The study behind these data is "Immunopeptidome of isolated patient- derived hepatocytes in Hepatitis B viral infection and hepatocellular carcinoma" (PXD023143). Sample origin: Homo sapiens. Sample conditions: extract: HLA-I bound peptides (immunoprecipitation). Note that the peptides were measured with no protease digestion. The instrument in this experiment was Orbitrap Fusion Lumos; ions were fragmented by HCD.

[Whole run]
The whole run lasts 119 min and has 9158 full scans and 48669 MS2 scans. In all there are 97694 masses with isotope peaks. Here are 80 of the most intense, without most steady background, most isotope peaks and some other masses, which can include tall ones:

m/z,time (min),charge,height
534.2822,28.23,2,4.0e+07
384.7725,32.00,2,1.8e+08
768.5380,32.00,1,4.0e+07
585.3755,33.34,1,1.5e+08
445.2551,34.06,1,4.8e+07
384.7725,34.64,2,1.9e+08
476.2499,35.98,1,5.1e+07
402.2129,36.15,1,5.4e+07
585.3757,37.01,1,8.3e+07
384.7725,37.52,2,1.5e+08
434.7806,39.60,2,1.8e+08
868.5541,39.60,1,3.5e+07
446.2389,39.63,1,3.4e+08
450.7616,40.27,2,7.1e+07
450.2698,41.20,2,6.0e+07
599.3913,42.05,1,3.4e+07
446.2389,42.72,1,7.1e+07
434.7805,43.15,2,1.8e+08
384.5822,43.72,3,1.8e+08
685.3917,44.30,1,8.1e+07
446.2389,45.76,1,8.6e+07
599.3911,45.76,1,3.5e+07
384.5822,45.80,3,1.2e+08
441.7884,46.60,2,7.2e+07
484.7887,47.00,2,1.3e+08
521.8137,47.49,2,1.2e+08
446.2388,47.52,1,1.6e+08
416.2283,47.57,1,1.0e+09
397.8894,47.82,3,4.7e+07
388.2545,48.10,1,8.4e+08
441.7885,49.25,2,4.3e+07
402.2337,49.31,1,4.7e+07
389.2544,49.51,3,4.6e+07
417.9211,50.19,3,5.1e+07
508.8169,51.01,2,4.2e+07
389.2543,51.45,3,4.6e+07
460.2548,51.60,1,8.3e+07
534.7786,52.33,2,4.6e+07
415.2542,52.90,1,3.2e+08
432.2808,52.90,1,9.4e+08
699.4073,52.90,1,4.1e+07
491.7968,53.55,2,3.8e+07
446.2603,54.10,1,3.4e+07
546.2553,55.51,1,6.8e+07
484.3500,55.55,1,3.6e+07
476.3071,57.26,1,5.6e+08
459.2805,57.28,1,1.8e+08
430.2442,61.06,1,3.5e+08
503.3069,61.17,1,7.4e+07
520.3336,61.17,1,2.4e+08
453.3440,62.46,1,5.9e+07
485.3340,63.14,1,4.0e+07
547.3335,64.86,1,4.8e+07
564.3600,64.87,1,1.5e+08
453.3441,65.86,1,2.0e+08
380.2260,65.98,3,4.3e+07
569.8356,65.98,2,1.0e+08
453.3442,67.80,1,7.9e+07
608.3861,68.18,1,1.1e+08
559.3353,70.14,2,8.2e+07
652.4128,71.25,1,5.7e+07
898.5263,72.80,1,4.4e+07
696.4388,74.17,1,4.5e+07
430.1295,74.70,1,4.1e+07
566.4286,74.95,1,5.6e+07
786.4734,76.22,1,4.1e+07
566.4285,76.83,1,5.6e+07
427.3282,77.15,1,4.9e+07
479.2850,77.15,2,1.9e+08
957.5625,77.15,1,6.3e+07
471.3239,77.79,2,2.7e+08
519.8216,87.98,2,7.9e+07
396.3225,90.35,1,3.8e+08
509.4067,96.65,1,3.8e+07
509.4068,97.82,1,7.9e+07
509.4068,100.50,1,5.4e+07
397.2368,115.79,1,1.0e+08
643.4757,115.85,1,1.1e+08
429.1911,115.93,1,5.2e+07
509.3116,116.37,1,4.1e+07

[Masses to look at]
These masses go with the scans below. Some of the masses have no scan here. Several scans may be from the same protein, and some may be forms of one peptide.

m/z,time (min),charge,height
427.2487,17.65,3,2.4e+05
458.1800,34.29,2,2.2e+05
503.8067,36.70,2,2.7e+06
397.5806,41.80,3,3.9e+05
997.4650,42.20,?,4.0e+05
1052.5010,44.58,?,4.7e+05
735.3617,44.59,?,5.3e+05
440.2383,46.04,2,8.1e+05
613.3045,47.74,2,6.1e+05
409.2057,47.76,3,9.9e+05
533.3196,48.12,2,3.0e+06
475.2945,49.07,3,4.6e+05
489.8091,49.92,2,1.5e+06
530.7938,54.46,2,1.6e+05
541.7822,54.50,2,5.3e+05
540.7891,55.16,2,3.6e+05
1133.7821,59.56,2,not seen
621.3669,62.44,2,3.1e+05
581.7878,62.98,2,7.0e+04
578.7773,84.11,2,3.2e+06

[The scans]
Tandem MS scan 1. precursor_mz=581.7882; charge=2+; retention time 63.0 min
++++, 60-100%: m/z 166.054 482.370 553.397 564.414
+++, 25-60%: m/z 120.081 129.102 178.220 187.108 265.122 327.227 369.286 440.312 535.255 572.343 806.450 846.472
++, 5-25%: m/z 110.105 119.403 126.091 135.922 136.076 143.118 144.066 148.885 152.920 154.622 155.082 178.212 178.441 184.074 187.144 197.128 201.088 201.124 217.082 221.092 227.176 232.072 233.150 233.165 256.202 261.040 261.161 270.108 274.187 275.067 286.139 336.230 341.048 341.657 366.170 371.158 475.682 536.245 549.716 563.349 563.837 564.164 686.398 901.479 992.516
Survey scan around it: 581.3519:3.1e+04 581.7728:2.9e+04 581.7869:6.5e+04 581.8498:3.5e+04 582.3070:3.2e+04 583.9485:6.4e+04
Matched peaks: no ion series assigned
Interpretation: unidentified

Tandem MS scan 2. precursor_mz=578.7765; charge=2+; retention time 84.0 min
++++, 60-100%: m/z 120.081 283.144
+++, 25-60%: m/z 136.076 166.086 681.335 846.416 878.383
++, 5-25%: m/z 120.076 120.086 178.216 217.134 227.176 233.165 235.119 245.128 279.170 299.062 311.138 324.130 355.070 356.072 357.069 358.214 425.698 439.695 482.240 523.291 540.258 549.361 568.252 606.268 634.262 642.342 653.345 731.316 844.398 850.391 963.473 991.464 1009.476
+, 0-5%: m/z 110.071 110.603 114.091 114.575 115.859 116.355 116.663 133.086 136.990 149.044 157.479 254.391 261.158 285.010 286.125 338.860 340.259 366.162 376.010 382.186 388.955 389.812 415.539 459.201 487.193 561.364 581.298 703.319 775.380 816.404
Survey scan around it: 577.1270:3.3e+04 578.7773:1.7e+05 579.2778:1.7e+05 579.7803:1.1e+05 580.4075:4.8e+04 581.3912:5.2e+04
Matched peaks: 120.081 -> imm. F | 283.144 -> a2 | 136.076 -> imm. Y | 166.086 -> y1 | 846.416 -> y7 | 878.383 -> b7 | 634.262 -> b5 | 324.130 -> int ADH | 1009.476 -> y8 | 523.291 -> y4 | 991.464 -> b8 | 311.138 -> b2 | 245.128 -> int PF | 731.316 -> b6 | 963.473 -> a8 | 850.391 -> a7 | 358.214 -> int PFI | 606.268 -> a5 | 279.170 -> y2 | 439.695 -> b7²⁺ | 217.134 -> int PF-CO | 235.119 -> int HP | 487.193 -> int YADH | 366.162 -> b6²⁺ | 703.319 -> a6 | 775.380 -> y6 | 110.071 -> imm. H | 261.158 -> y2-H2O | 382.186 -> int HPF
Interpretation: FYADHPFIF
Confidence in the match: 99%

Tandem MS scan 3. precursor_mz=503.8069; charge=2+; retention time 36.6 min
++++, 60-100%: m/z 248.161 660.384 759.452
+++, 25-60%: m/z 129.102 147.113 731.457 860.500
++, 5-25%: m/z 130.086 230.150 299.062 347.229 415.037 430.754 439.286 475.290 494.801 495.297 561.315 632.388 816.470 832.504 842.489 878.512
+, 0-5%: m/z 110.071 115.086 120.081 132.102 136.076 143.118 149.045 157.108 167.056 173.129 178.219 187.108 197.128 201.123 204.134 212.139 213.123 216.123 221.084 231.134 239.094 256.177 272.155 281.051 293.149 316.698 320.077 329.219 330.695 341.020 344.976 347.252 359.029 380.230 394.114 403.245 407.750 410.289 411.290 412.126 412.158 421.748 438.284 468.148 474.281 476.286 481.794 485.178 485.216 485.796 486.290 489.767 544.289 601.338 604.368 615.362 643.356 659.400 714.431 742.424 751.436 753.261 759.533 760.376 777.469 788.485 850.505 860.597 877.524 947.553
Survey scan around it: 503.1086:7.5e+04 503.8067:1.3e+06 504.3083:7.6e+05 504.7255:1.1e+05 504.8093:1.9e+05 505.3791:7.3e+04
Matched peaks: 759.452 -> b7 | 660.384 -> b6 | 248.161 -> y2 | 731.457 -> a7 | 860.500 -> b8 | 147.113 -> y1 | 129.102 -> y1-H2O | 561.315 -> b5 | 632.388 -> a6 | 230.150 -> y2-H2O | 495.297 -> p-NH3²⁺ | 832.504 -> a8 | 494.801 -> p-H2O²⁺ | 347.229 -> y3 | 130.086 -> y1-NH3 | 430.754 -> b8²⁺ | 842.489 -> b8-H2O | 643.356 -> b6-NH3 | 330.695 -> b6²⁺ | 201.123 -> int VT | 742.424 -> b7-NH3 | 751.436 -> y7 | 850.505 -> y8 | 380.230 -> b7²⁺ | 173.129 -> int VT-CO | 329.219 -> y3-H2O | 544.289 -> b5-NH3 | 231.134 -> y2-NH3 | 604.368 -> y6 | 120.081 -> imm. F | 403.245 -> b3 | 421.748 -> b8-H2O²⁺ | 256.177 -> b2 | 272.155 -> b5-H2O²⁺
Interpretation: RVFTGVVTK
Confidence in the match: 99%

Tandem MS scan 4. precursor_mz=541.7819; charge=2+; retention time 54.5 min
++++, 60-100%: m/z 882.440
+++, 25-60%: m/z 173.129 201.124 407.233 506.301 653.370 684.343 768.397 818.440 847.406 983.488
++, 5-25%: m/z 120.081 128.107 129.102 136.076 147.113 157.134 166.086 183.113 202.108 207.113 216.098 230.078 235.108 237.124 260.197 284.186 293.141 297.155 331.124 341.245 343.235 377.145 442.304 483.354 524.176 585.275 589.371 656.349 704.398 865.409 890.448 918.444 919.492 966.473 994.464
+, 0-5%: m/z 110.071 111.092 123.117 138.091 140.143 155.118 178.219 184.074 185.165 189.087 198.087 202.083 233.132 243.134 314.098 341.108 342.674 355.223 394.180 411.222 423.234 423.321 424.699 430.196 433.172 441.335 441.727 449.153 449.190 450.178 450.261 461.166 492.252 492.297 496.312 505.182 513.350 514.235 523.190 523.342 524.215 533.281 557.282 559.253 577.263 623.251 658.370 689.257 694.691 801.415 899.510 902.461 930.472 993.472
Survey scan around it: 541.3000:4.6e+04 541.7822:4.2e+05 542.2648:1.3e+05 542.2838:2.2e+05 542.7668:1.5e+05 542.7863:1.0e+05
Matched peaks: 882.440 -> y7 | 173.129 -> a2 | 818.440 -> y7-CH4SO | 983.488 -> y8 | 768.397 -> y6 | 201.124 -> b2 | 653.370 -> y5 | 506.301 -> y4 | 407.233 -> y3 | 918.444 -> b8-H2O | 919.492 -> y8-CH4SO | 120.081 -> imm. F | 129.102 -> y1-H2O | 865.409 -> y7-NH3 | 704.398 -> y6-CH4SO | 331.124 -> int TND | 216.098 -> int TN | 147.113 -> y1 | 589.371 -> y5-CH4SO | 183.113 -> b2-H2O | 377.145 -> int NDF | 260.197 -> y2 | 343.235 -> y3-CH4SO | 442.304 -> y4-CH4SO | 230.078 -> int ND | 297.155 -> b3-H2O | 559.253 -> b5-H2O | 492.252 -> y8²⁺ | 202.083 -> int ND-CO | 441.727 -> y7²⁺ | 198.087 -> int TN-H2O | 394.180 -> int FVM[Oxidation] | 430.196 -> b4 | 577.263 -> b5
Interpretation: VTNDFVM[Oxidation]LK
Confidence in the match: 99%
Probable co-eluting peptide: RENNAVYAF/2 at m/z 542.26, with 166.086 -> y1 | 237.124 -> y2 | 514.235 -> b4 | 585.275 -> b5 | 684.343 -> b6 | 847.406 -> b7

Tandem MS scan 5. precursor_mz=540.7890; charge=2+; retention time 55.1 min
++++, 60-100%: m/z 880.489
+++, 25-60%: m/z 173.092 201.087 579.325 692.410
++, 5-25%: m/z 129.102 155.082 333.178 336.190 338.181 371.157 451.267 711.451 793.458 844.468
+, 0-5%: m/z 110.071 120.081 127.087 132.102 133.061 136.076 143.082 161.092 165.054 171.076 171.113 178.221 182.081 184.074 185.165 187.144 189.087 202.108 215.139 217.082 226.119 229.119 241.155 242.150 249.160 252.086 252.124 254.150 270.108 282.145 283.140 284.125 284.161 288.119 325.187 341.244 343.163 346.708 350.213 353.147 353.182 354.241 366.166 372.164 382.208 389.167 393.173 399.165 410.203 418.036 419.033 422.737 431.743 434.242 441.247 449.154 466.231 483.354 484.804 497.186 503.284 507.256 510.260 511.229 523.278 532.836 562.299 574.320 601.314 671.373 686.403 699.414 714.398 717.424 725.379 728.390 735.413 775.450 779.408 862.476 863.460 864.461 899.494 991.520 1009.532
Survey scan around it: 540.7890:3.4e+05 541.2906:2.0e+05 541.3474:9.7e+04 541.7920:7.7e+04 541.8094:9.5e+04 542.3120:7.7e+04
Matched peaks: 880.489 -> y7 | 173.092 -> a2 | 579.325 -> y4 | 201.087 -> b2 | 692.410 -> y5 | 793.458 -> y6 | 451.267 -> y3 | 338.181 -> y2 | 371.157 -> b4-H2O | 171.076 -> int ST-H2O | 431.743 -> y7-H2O²⁺ | 288.119 -> b3 | 136.076 -> imm. Y | 182.081 -> y1 | 1009.532 -> y8 | 189.087 -> int ST | 991.520 -> y8-H2O | 161.092 -> int ST-CO | 270.108 -> b3-H2O | 346.708 -> y5²⁺ | 242.150 -> int LQ | 862.476 -> y7-H2O | 217.082 -> int ES | 215.139 -> int TL | 899.494 -> b8 | 187.144 -> int TL-CO | 441.247 -> b8-H2O²⁺ | 775.450 -> y6-H2O | 562.299 -> y4-NH3 | 864.461 -> y7-NH3+i | 863.460 -> y7-NH3 | 434.242 -> y3-NH3 | 725.379 -> b7-H2O | 389.167 -> b4
Interpretation: AESTLQLRY
Confidence in the match: 99%

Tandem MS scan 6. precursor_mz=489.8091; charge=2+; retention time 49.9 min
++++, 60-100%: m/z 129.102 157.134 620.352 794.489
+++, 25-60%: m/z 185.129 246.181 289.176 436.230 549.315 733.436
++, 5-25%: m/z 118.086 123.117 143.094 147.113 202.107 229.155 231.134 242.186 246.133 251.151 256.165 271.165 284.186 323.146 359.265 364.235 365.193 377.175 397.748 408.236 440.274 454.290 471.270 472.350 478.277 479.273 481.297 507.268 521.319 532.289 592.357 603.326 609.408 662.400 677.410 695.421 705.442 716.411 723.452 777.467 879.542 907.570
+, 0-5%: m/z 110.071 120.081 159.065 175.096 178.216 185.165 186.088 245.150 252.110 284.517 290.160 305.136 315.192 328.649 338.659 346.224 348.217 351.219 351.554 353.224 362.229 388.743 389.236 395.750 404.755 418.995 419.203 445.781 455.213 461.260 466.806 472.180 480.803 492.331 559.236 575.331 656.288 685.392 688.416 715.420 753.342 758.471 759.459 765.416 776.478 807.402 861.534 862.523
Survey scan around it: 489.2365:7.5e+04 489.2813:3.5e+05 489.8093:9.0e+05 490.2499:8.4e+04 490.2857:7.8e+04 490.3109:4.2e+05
Matched peaks: 157.134 -> a2 | 794.489 -> y7 | 620.352 -> b6 | 733.436 -> b7 | 246.181 -> y2 | 185.129 -> b2 | 436.230 -> int LANH | 397.748 -> y7²⁺ | 507.268 -> b5 | 723.452 -> y6 | 454.290 -> y8²⁺ | 592.357 -> a6 | 323.146 -> int ANH | 609.408 -> y5 | 365.193 -> int NHL | 705.442 -> a7 | 479.273 -> a5 | 359.265 -> y3 | 481.297 -> p-NH3²⁺ | 229.155 -> y2-NH3 | 603.326 -> b6-NH3 | 716.411 -> b7-NH3 | 478.277 -> int NHLI | 472.350 -> y4 | 118.086 -> y1 | 251.151 -> int HL | 242.186 -> int IK | 256.165 -> b3 | 777.467 -> y7-NH3 | 907.570 -> y8 | 364.235 -> int HLI | 252.110 -> int NH | 389.236 -> y7-NH3²⁺ | 480.803 -> p-H2O²⁺ | 362.229 -> y6²⁺ | 110.071 -> imm. H | 492.331 -> int HLIK | 715.420 -> b7-H2O | 445.781 -> y8-NH3²⁺ | 861.534 -> b8 | 186.088 -> int AN
Interpretation: ALANHLIKV
Confidence in the match: 99%

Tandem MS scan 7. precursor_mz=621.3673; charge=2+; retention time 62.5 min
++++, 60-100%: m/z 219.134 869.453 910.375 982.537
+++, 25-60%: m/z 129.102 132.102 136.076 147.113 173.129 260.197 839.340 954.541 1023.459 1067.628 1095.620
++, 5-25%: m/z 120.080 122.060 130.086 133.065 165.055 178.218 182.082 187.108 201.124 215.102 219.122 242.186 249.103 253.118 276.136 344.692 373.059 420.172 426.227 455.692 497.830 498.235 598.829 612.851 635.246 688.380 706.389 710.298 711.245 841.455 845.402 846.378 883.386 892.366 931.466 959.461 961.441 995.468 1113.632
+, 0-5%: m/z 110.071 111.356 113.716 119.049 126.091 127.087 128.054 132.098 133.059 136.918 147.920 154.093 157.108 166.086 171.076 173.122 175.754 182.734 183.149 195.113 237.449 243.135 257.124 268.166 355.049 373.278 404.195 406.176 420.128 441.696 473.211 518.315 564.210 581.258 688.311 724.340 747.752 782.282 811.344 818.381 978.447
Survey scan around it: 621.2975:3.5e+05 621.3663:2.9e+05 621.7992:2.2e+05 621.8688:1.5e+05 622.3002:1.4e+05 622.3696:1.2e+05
Matched peaks: 982.537 -> b8 | 869.453 -> b7 | 1095.620 -> b9 | 129.102 -> y1-H2O | 954.541 -> a8 | 147.113 -> y1 | 260.197 -> y2 | 136.076 -> imm. Y | 1067.628 -> a9 | 706.389 -> b6 | 130.086 -> y1-NH3 | 612.851 -> p-NH3²⁺ | 688.380 -> b6-H2O | 841.455 -> a7 | 242.186 -> y2-H2O | 344.692 -> b6-H2O²⁺ | 426.227 -> b7-H2O²⁺ | 373.278 -> y3
Interpretation: RLYSVSYLLK
Confidence in the match: 85%
Runners-up: something unlisted 15%

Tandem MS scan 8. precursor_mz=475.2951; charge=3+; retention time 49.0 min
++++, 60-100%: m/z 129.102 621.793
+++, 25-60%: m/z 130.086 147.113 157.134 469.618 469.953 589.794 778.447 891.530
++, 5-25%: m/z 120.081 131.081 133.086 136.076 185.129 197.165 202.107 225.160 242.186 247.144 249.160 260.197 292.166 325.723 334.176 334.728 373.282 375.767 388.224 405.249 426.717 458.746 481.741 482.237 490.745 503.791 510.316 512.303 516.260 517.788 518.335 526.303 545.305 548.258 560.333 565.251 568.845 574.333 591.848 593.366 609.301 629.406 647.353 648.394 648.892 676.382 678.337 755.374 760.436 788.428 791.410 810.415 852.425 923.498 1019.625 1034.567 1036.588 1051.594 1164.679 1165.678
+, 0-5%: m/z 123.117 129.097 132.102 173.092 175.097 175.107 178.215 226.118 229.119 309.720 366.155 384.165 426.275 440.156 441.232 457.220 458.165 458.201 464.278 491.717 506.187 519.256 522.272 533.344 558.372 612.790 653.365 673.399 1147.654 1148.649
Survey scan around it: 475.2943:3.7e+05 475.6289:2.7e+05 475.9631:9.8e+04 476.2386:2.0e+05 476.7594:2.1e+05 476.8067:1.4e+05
Matched peaks: 129.102 -> y1-H2O | 891.530 -> y8 | 778.447 -> y7 | 147.113 -> y1 | 469.953 -> p-NH3³⁺+i | 469.618 -> p-NH3³⁺ | 130.086 -> y1-NH3 | 591.848 -> y10²⁺ | 510.316 -> y9²⁺ | 648.892 -> y11²⁺+i | 136.076 -> imm. Y | 1019.625 -> y9 | 593.366 -> y5 | 648.394 -> y11²⁺ | 405.249 -> b3 | 260.197 -> y2 | 1165.678 -> b10+i | 1051.594 -> b9 | 1164.679 -> b10 | 334.176 -> int GYL | 574.333 -> b10-NH3²⁺ | 629.406 -> b5-NH3 | 517.788 -> b9-NH3²⁺ | 1034.567 -> b9-NH3 | 373.282 -> y3 | 388.224 -> b3-NH3 | 518.335 -> y4-H2O | 242.186 -> b2 | 526.303 -> b9²⁺ | 225.160 -> b2-NH3 | 533.344 -> b4 | 1148.649 -> b10-NH3+i | 1147.654 -> b10-NH3
Interpretation: KIYKIGQGYLIK
Confidence in the match: 99%

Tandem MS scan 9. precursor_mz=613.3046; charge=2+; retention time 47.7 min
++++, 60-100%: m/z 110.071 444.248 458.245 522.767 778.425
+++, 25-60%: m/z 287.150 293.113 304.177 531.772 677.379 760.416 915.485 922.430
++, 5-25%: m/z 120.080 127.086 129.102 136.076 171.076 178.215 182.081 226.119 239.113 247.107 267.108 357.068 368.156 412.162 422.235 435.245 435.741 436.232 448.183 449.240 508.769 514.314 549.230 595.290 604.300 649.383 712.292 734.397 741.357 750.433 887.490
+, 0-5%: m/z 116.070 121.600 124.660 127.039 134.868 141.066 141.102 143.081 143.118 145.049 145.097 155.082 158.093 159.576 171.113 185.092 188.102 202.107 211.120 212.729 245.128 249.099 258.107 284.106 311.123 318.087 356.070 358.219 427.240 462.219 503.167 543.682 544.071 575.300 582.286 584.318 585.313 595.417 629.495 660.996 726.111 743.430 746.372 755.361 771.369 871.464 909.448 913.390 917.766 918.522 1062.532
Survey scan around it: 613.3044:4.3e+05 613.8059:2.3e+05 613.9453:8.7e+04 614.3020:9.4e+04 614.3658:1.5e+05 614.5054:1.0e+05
Matched peaks: 778.425 -> b6 | 522.767 -> b8²⁺ | 458.245 -> b7²⁺ | 110.071 -> imm. H | 915.485 -> b7 | 293.113 -> y2-H2O | 287.150 -> b2-NH3 | 304.177 -> b2 | 760.416 -> b6-H2O | 922.430 -> y7 | 677.379 -> b5 | 449.240 -> b7-H2O²⁺ | 604.300 -> p-H2O²⁺ | 448.183 -> y3 | 887.490 -> a7 | 750.433 -> a6 | 136.076 -> imm. Y | 649.383 -> a5 | 120.080 -> imm. F | 267.108 -> int HE | 182.081 -> y1 | 239.113 -> int TH | 741.357 -> int PLYTHE | 549.230 -> y4 | 368.156 -> int THE | 514.314 -> b4 | 712.292 -> y5 | 249.099 -> int HE-H2O | 311.123 -> y2 | 211.120 -> int TH-CO
Interpretation: FRPLYTHEY
Confidence in the match: 99%

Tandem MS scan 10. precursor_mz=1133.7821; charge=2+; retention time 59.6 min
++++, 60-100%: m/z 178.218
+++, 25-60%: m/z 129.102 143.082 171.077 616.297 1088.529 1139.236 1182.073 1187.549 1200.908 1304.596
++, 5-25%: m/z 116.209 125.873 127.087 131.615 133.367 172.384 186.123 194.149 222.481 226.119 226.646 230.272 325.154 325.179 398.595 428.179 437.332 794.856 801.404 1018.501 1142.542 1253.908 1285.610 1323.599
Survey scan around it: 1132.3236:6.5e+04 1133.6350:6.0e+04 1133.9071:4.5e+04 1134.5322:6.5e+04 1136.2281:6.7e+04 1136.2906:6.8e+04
Matched peaks: no ion series assigned
Interpretation: not identified

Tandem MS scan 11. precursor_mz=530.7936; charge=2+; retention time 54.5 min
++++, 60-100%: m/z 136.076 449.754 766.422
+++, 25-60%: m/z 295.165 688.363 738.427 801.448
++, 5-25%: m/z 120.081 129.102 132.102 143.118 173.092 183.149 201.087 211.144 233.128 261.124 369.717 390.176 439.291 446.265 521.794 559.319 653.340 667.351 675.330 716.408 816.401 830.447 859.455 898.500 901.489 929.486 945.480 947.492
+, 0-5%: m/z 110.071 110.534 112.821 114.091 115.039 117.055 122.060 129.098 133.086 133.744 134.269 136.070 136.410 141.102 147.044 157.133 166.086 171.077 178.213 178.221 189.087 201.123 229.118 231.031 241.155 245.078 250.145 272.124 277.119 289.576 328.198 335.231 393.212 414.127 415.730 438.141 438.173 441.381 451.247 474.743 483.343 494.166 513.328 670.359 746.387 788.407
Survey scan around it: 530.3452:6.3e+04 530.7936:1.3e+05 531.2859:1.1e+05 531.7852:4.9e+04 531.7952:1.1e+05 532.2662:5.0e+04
Matched peaks: 766.422 -> b7 | 136.076 -> imm. Y | 295.165 -> y2 | 738.427 -> a7 | 929.486 -> b8 | 667.351 -> b6 | 653.340 -> int PRENGV | 132.102 -> y1 | 947.492 -> y8 | 183.149 -> a2 | 211.144 -> b2 | 901.489 -> a8 | 521.794 -> p-H2O²⁺ | 114.091 -> y1-H2O
Interpretation: IPRENGVYL
Confidence in the match: 99%

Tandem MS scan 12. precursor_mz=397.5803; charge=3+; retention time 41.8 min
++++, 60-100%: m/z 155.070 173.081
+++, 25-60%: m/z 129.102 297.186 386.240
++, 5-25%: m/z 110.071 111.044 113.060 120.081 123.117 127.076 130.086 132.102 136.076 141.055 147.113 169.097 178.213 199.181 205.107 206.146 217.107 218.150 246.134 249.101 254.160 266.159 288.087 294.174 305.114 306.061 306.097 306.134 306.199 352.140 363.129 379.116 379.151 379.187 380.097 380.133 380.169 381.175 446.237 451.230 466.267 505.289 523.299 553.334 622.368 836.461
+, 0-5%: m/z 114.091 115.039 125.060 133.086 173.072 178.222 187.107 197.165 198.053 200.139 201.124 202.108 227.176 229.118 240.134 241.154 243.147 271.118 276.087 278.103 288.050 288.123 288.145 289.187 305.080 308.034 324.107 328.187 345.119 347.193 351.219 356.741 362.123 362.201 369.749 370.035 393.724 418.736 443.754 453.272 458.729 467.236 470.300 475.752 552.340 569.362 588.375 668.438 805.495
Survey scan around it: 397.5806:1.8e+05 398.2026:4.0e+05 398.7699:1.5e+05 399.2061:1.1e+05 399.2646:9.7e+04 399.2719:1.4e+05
Matched peaks: 129.102 -> y1-H2O | 386.240 -> y4 | 110.071 -> imm. H | 466.267 -> y9-H2O²⁺ | 836.461 -> y8 | 218.150 -> y2 | 130.086 -> y1-NH3 | 147.113 -> y1 | 622.368 -> y6 | 523.299 -> y5 | 453.272 -> b4-NH3 | 668.438 -> b6 | 569.362 -> b5 | 805.495 -> b7 | 289.187 -> y3 | 418.736 -> y8²⁺ | 470.300 -> b4 | 552.340 -> b5-NH3 | 200.139 -> y2-H2O | 201.124 -> y2-NH3
Interpretation: KLLDVVHPAAK
Confidence in the match: 99%

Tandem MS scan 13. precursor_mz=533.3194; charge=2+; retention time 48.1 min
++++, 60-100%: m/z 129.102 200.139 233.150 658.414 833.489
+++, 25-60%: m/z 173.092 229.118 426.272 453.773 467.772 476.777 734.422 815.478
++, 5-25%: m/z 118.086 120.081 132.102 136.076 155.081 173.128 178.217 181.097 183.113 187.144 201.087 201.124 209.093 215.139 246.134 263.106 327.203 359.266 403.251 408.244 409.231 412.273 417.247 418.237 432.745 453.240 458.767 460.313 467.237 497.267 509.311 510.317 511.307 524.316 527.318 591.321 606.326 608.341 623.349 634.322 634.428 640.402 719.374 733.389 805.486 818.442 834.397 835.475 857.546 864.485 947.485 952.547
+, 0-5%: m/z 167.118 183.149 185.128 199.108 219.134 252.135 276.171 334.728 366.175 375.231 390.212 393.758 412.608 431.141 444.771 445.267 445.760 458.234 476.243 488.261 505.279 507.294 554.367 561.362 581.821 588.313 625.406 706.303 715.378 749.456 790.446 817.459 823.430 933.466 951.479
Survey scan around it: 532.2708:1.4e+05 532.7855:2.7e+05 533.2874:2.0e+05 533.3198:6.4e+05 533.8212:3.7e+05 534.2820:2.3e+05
Matched peaks: 233.150 -> y2 | 658.414 -> y6 | 833.489 -> b8 | 200.139 -> int AK | 467.772 -> b9²⁺ | 734.422 -> b7 | 815.478 -> b8-H2O | 426.272 -> int PTKV | 327.203 -> int KPT | 458.767 -> b9-H2O²⁺ | 527.318 -> int PTKVT | 417.247 -> b8²⁺ | 524.316 -> p-H2O²⁺ | 408.244 -> b8-H2O²⁺ | 132.102 -> y1 | 201.124 -> int VT | 209.093 -> b2 | 215.139 -> y2-H2O | 263.106 -> b3-NH3 | 181.097 -> a2 | 606.326 -> b6 | 640.402 -> y6-H2O | 460.313 -> y4 | 183.113 -> int VT-H2O | 857.546 -> y8 | 173.128 -> int VT-CO | 588.313 -> b6-H2O | 505.279 -> b5 | 199.108 -> int PT | 252.135 -> a3 | 561.362 -> y5 | 390.212 -> b4-H2O | 393.758 -> y7²⁺
Interpretation: [Gln->pyro-Glu]-QPAKPTKVTL
Confidence in the match: 99%

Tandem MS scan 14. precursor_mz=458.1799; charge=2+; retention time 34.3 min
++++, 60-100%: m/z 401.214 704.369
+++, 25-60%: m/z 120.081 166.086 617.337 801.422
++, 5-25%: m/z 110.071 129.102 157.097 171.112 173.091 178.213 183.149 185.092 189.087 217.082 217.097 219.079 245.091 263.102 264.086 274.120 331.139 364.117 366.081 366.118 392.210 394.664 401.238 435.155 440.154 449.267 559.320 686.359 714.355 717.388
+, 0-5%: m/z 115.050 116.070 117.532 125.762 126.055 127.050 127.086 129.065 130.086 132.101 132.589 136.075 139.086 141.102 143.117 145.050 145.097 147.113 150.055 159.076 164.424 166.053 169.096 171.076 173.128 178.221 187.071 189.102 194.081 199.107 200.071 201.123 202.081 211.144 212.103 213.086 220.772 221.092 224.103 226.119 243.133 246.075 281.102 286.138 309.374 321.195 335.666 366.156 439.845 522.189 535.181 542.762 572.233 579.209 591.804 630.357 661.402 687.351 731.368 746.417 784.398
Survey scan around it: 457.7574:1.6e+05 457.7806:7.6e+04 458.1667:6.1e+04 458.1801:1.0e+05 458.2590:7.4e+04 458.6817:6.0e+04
Matched peaks: 120.081 -> imm. F | 166.086 -> y1 | 364.117 -> b3 | 189.087 -> a2 | 435.155 -> b4 | 217.082 -> b2 | 263.102 -> y2-NH3 | 579.209 -> b6 | 572.233 -> b7-CH4SO | 522.189 -> b5
Interpretation: SEM[Oxidation]ASGGNF
Confidence in the match: 99%

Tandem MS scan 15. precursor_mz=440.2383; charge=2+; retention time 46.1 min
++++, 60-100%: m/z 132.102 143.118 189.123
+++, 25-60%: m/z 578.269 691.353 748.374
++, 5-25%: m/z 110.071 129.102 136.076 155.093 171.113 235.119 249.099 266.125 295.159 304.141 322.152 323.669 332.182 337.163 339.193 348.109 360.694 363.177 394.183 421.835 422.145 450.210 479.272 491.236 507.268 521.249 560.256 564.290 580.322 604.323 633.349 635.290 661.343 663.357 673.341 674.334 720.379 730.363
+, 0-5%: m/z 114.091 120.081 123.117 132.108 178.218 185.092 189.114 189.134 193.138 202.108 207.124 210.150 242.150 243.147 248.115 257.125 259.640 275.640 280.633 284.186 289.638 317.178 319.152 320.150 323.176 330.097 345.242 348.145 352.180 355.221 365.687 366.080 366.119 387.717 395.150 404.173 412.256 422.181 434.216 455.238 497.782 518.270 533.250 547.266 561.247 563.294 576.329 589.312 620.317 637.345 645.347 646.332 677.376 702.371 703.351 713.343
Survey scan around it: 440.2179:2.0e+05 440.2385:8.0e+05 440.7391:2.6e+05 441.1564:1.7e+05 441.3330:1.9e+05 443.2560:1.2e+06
Matched peaks: 189.123 -> y2 | 132.102 -> y1 | 578.269 -> b6 | 748.374 -> b8 | 691.353 -> b7 | 663.357 -> a7 | 304.141 -> b3-H2O | 394.183 -> int HQAG | 266.125 -> int HQ | 110.071 -> imm. H | 171.113 -> y2-H2O | 450.210 -> b4 | 322.152 -> b3 | 673.341 -> b7-H2O | 235.119 -> int PH | 560.256 -> b6-H2O | 363.177 -> int PHQ | 604.323 -> int PHQAGL | 491.236 -> int PHQAG | 730.363 -> b8-H2O | 720.379 -> a8 | 521.249 -> b5 | 337.163 -> int HQA | 561.247 -> b6-NH3 | 257.125 -> int QAG | 365.687 -> b8-H2O²⁺ | 434.216 -> int PHQA | 207.124 -> int PH-CO | 185.092 -> b2 | 289.638 -> b6²⁺ | 280.633 -> b6-H2O²⁺ | 114.091 -> y1-H2O | 242.150 -> int AGL
Interpretation: SPHQAGLGL
Confidence in the match: 95%

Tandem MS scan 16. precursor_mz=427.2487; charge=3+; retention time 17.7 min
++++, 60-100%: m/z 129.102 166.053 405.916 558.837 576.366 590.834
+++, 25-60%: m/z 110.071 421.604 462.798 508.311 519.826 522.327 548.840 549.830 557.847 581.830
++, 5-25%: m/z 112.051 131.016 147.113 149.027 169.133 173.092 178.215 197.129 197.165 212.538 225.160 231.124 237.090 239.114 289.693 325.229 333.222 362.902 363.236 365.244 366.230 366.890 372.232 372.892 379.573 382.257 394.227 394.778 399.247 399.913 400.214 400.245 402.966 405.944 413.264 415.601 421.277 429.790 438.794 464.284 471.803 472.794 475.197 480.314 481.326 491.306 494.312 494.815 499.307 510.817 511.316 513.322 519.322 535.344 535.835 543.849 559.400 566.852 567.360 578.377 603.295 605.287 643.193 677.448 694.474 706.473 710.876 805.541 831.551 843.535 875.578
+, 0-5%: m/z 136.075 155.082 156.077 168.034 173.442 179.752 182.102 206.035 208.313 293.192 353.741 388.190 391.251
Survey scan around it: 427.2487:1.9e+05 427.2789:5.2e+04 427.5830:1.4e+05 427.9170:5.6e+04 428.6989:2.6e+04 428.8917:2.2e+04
Matched peaks: 590.834 -> y10²⁺ | 166.053 -> y1 | 405.916 -> p-CH4SO³⁺ | 558.837 -> y10-CH4SO²⁺ | 557.847 -> b10²⁺ | 462.798 -> b8-H2O²⁺ | 548.840 -> b10-H2O²⁺ | 522.327 -> b9²⁺ | 110.071 -> imm. H | 581.830 -> y10-H2O²⁺ | 481.326 -> b4 | 578.377 -> b5 | 237.090 -> y2 | 173.092 -> y2-CH4SO | 706.473 -> int PRKPVK | 513.322 -> b9-H2O²⁺ | 603.295 -> y5 | 471.803 -> b8²⁺ | 382.257 -> int PRK | 394.227 -> y10³⁺ | 805.541 -> b7 | 475.197 -> y4 | 400.214 -> y7²⁺ | 289.693 -> b5²⁺ | 677.448 -> b6 | 197.129 -> b2 | 169.133 -> a2
Interpretation: VPRKPVKHTAM[Oxidation]
Confidence in the match: 99%

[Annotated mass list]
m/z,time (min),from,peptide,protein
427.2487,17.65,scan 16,VPRKPVKHTAM[Oxidation],FLNA
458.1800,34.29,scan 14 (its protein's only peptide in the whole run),SEM[Oxidation]ASGGNF,DEFB1 (rests on one peptide)
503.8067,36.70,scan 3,RVFTGVVTK,CCAR1
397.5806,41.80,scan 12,KLLDVVHPAAK,CCT7
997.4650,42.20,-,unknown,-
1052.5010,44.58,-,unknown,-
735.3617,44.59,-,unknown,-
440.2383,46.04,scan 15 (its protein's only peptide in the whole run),SPHQAGLGL,SEC16B (rests on one peptide)
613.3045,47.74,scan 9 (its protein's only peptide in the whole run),FRPLYTHEY,SEC62 (rests on one peptide)
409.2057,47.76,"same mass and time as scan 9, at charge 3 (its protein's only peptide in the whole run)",FRPLYTHEY,SEC62 (rests on one peptide)
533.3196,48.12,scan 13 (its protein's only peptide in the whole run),[Gln->pyro-Glu]-QPAKPTKVTL,TJP1 (rests on one peptide)
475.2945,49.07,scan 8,KIYKIGQGYLIK,RPL3
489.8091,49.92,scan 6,ALANHLIKV,EHD3 (or a close relative)
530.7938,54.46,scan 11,IPRENGVYL,FLNA
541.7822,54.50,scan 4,VTNDFVM[Oxidation]LK,RPL3
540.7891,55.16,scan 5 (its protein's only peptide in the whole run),AESTLQLRY,LEPR (rests on one peptide)
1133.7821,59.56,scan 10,unknown,-
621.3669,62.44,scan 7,RLYSVSYLLK,FLNA
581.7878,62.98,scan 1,unknown,-
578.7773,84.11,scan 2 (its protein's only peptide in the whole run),FYADHPFIF,SERPINH1 (rests on one peptide)

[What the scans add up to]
- Scans 4 and 8: 2 peptides of Large ribosomal subunit protein uL3 (RPL3, P39023). These scans cover residues 283-294 and 326-334 of its 403 residues.
- Scans 7, 11 and 16: 3 peptides of Filamin-A (FLNA, P21333). These scans cover residues 736-746, 2393-2401 and 2612-2621 of its 2647 residues.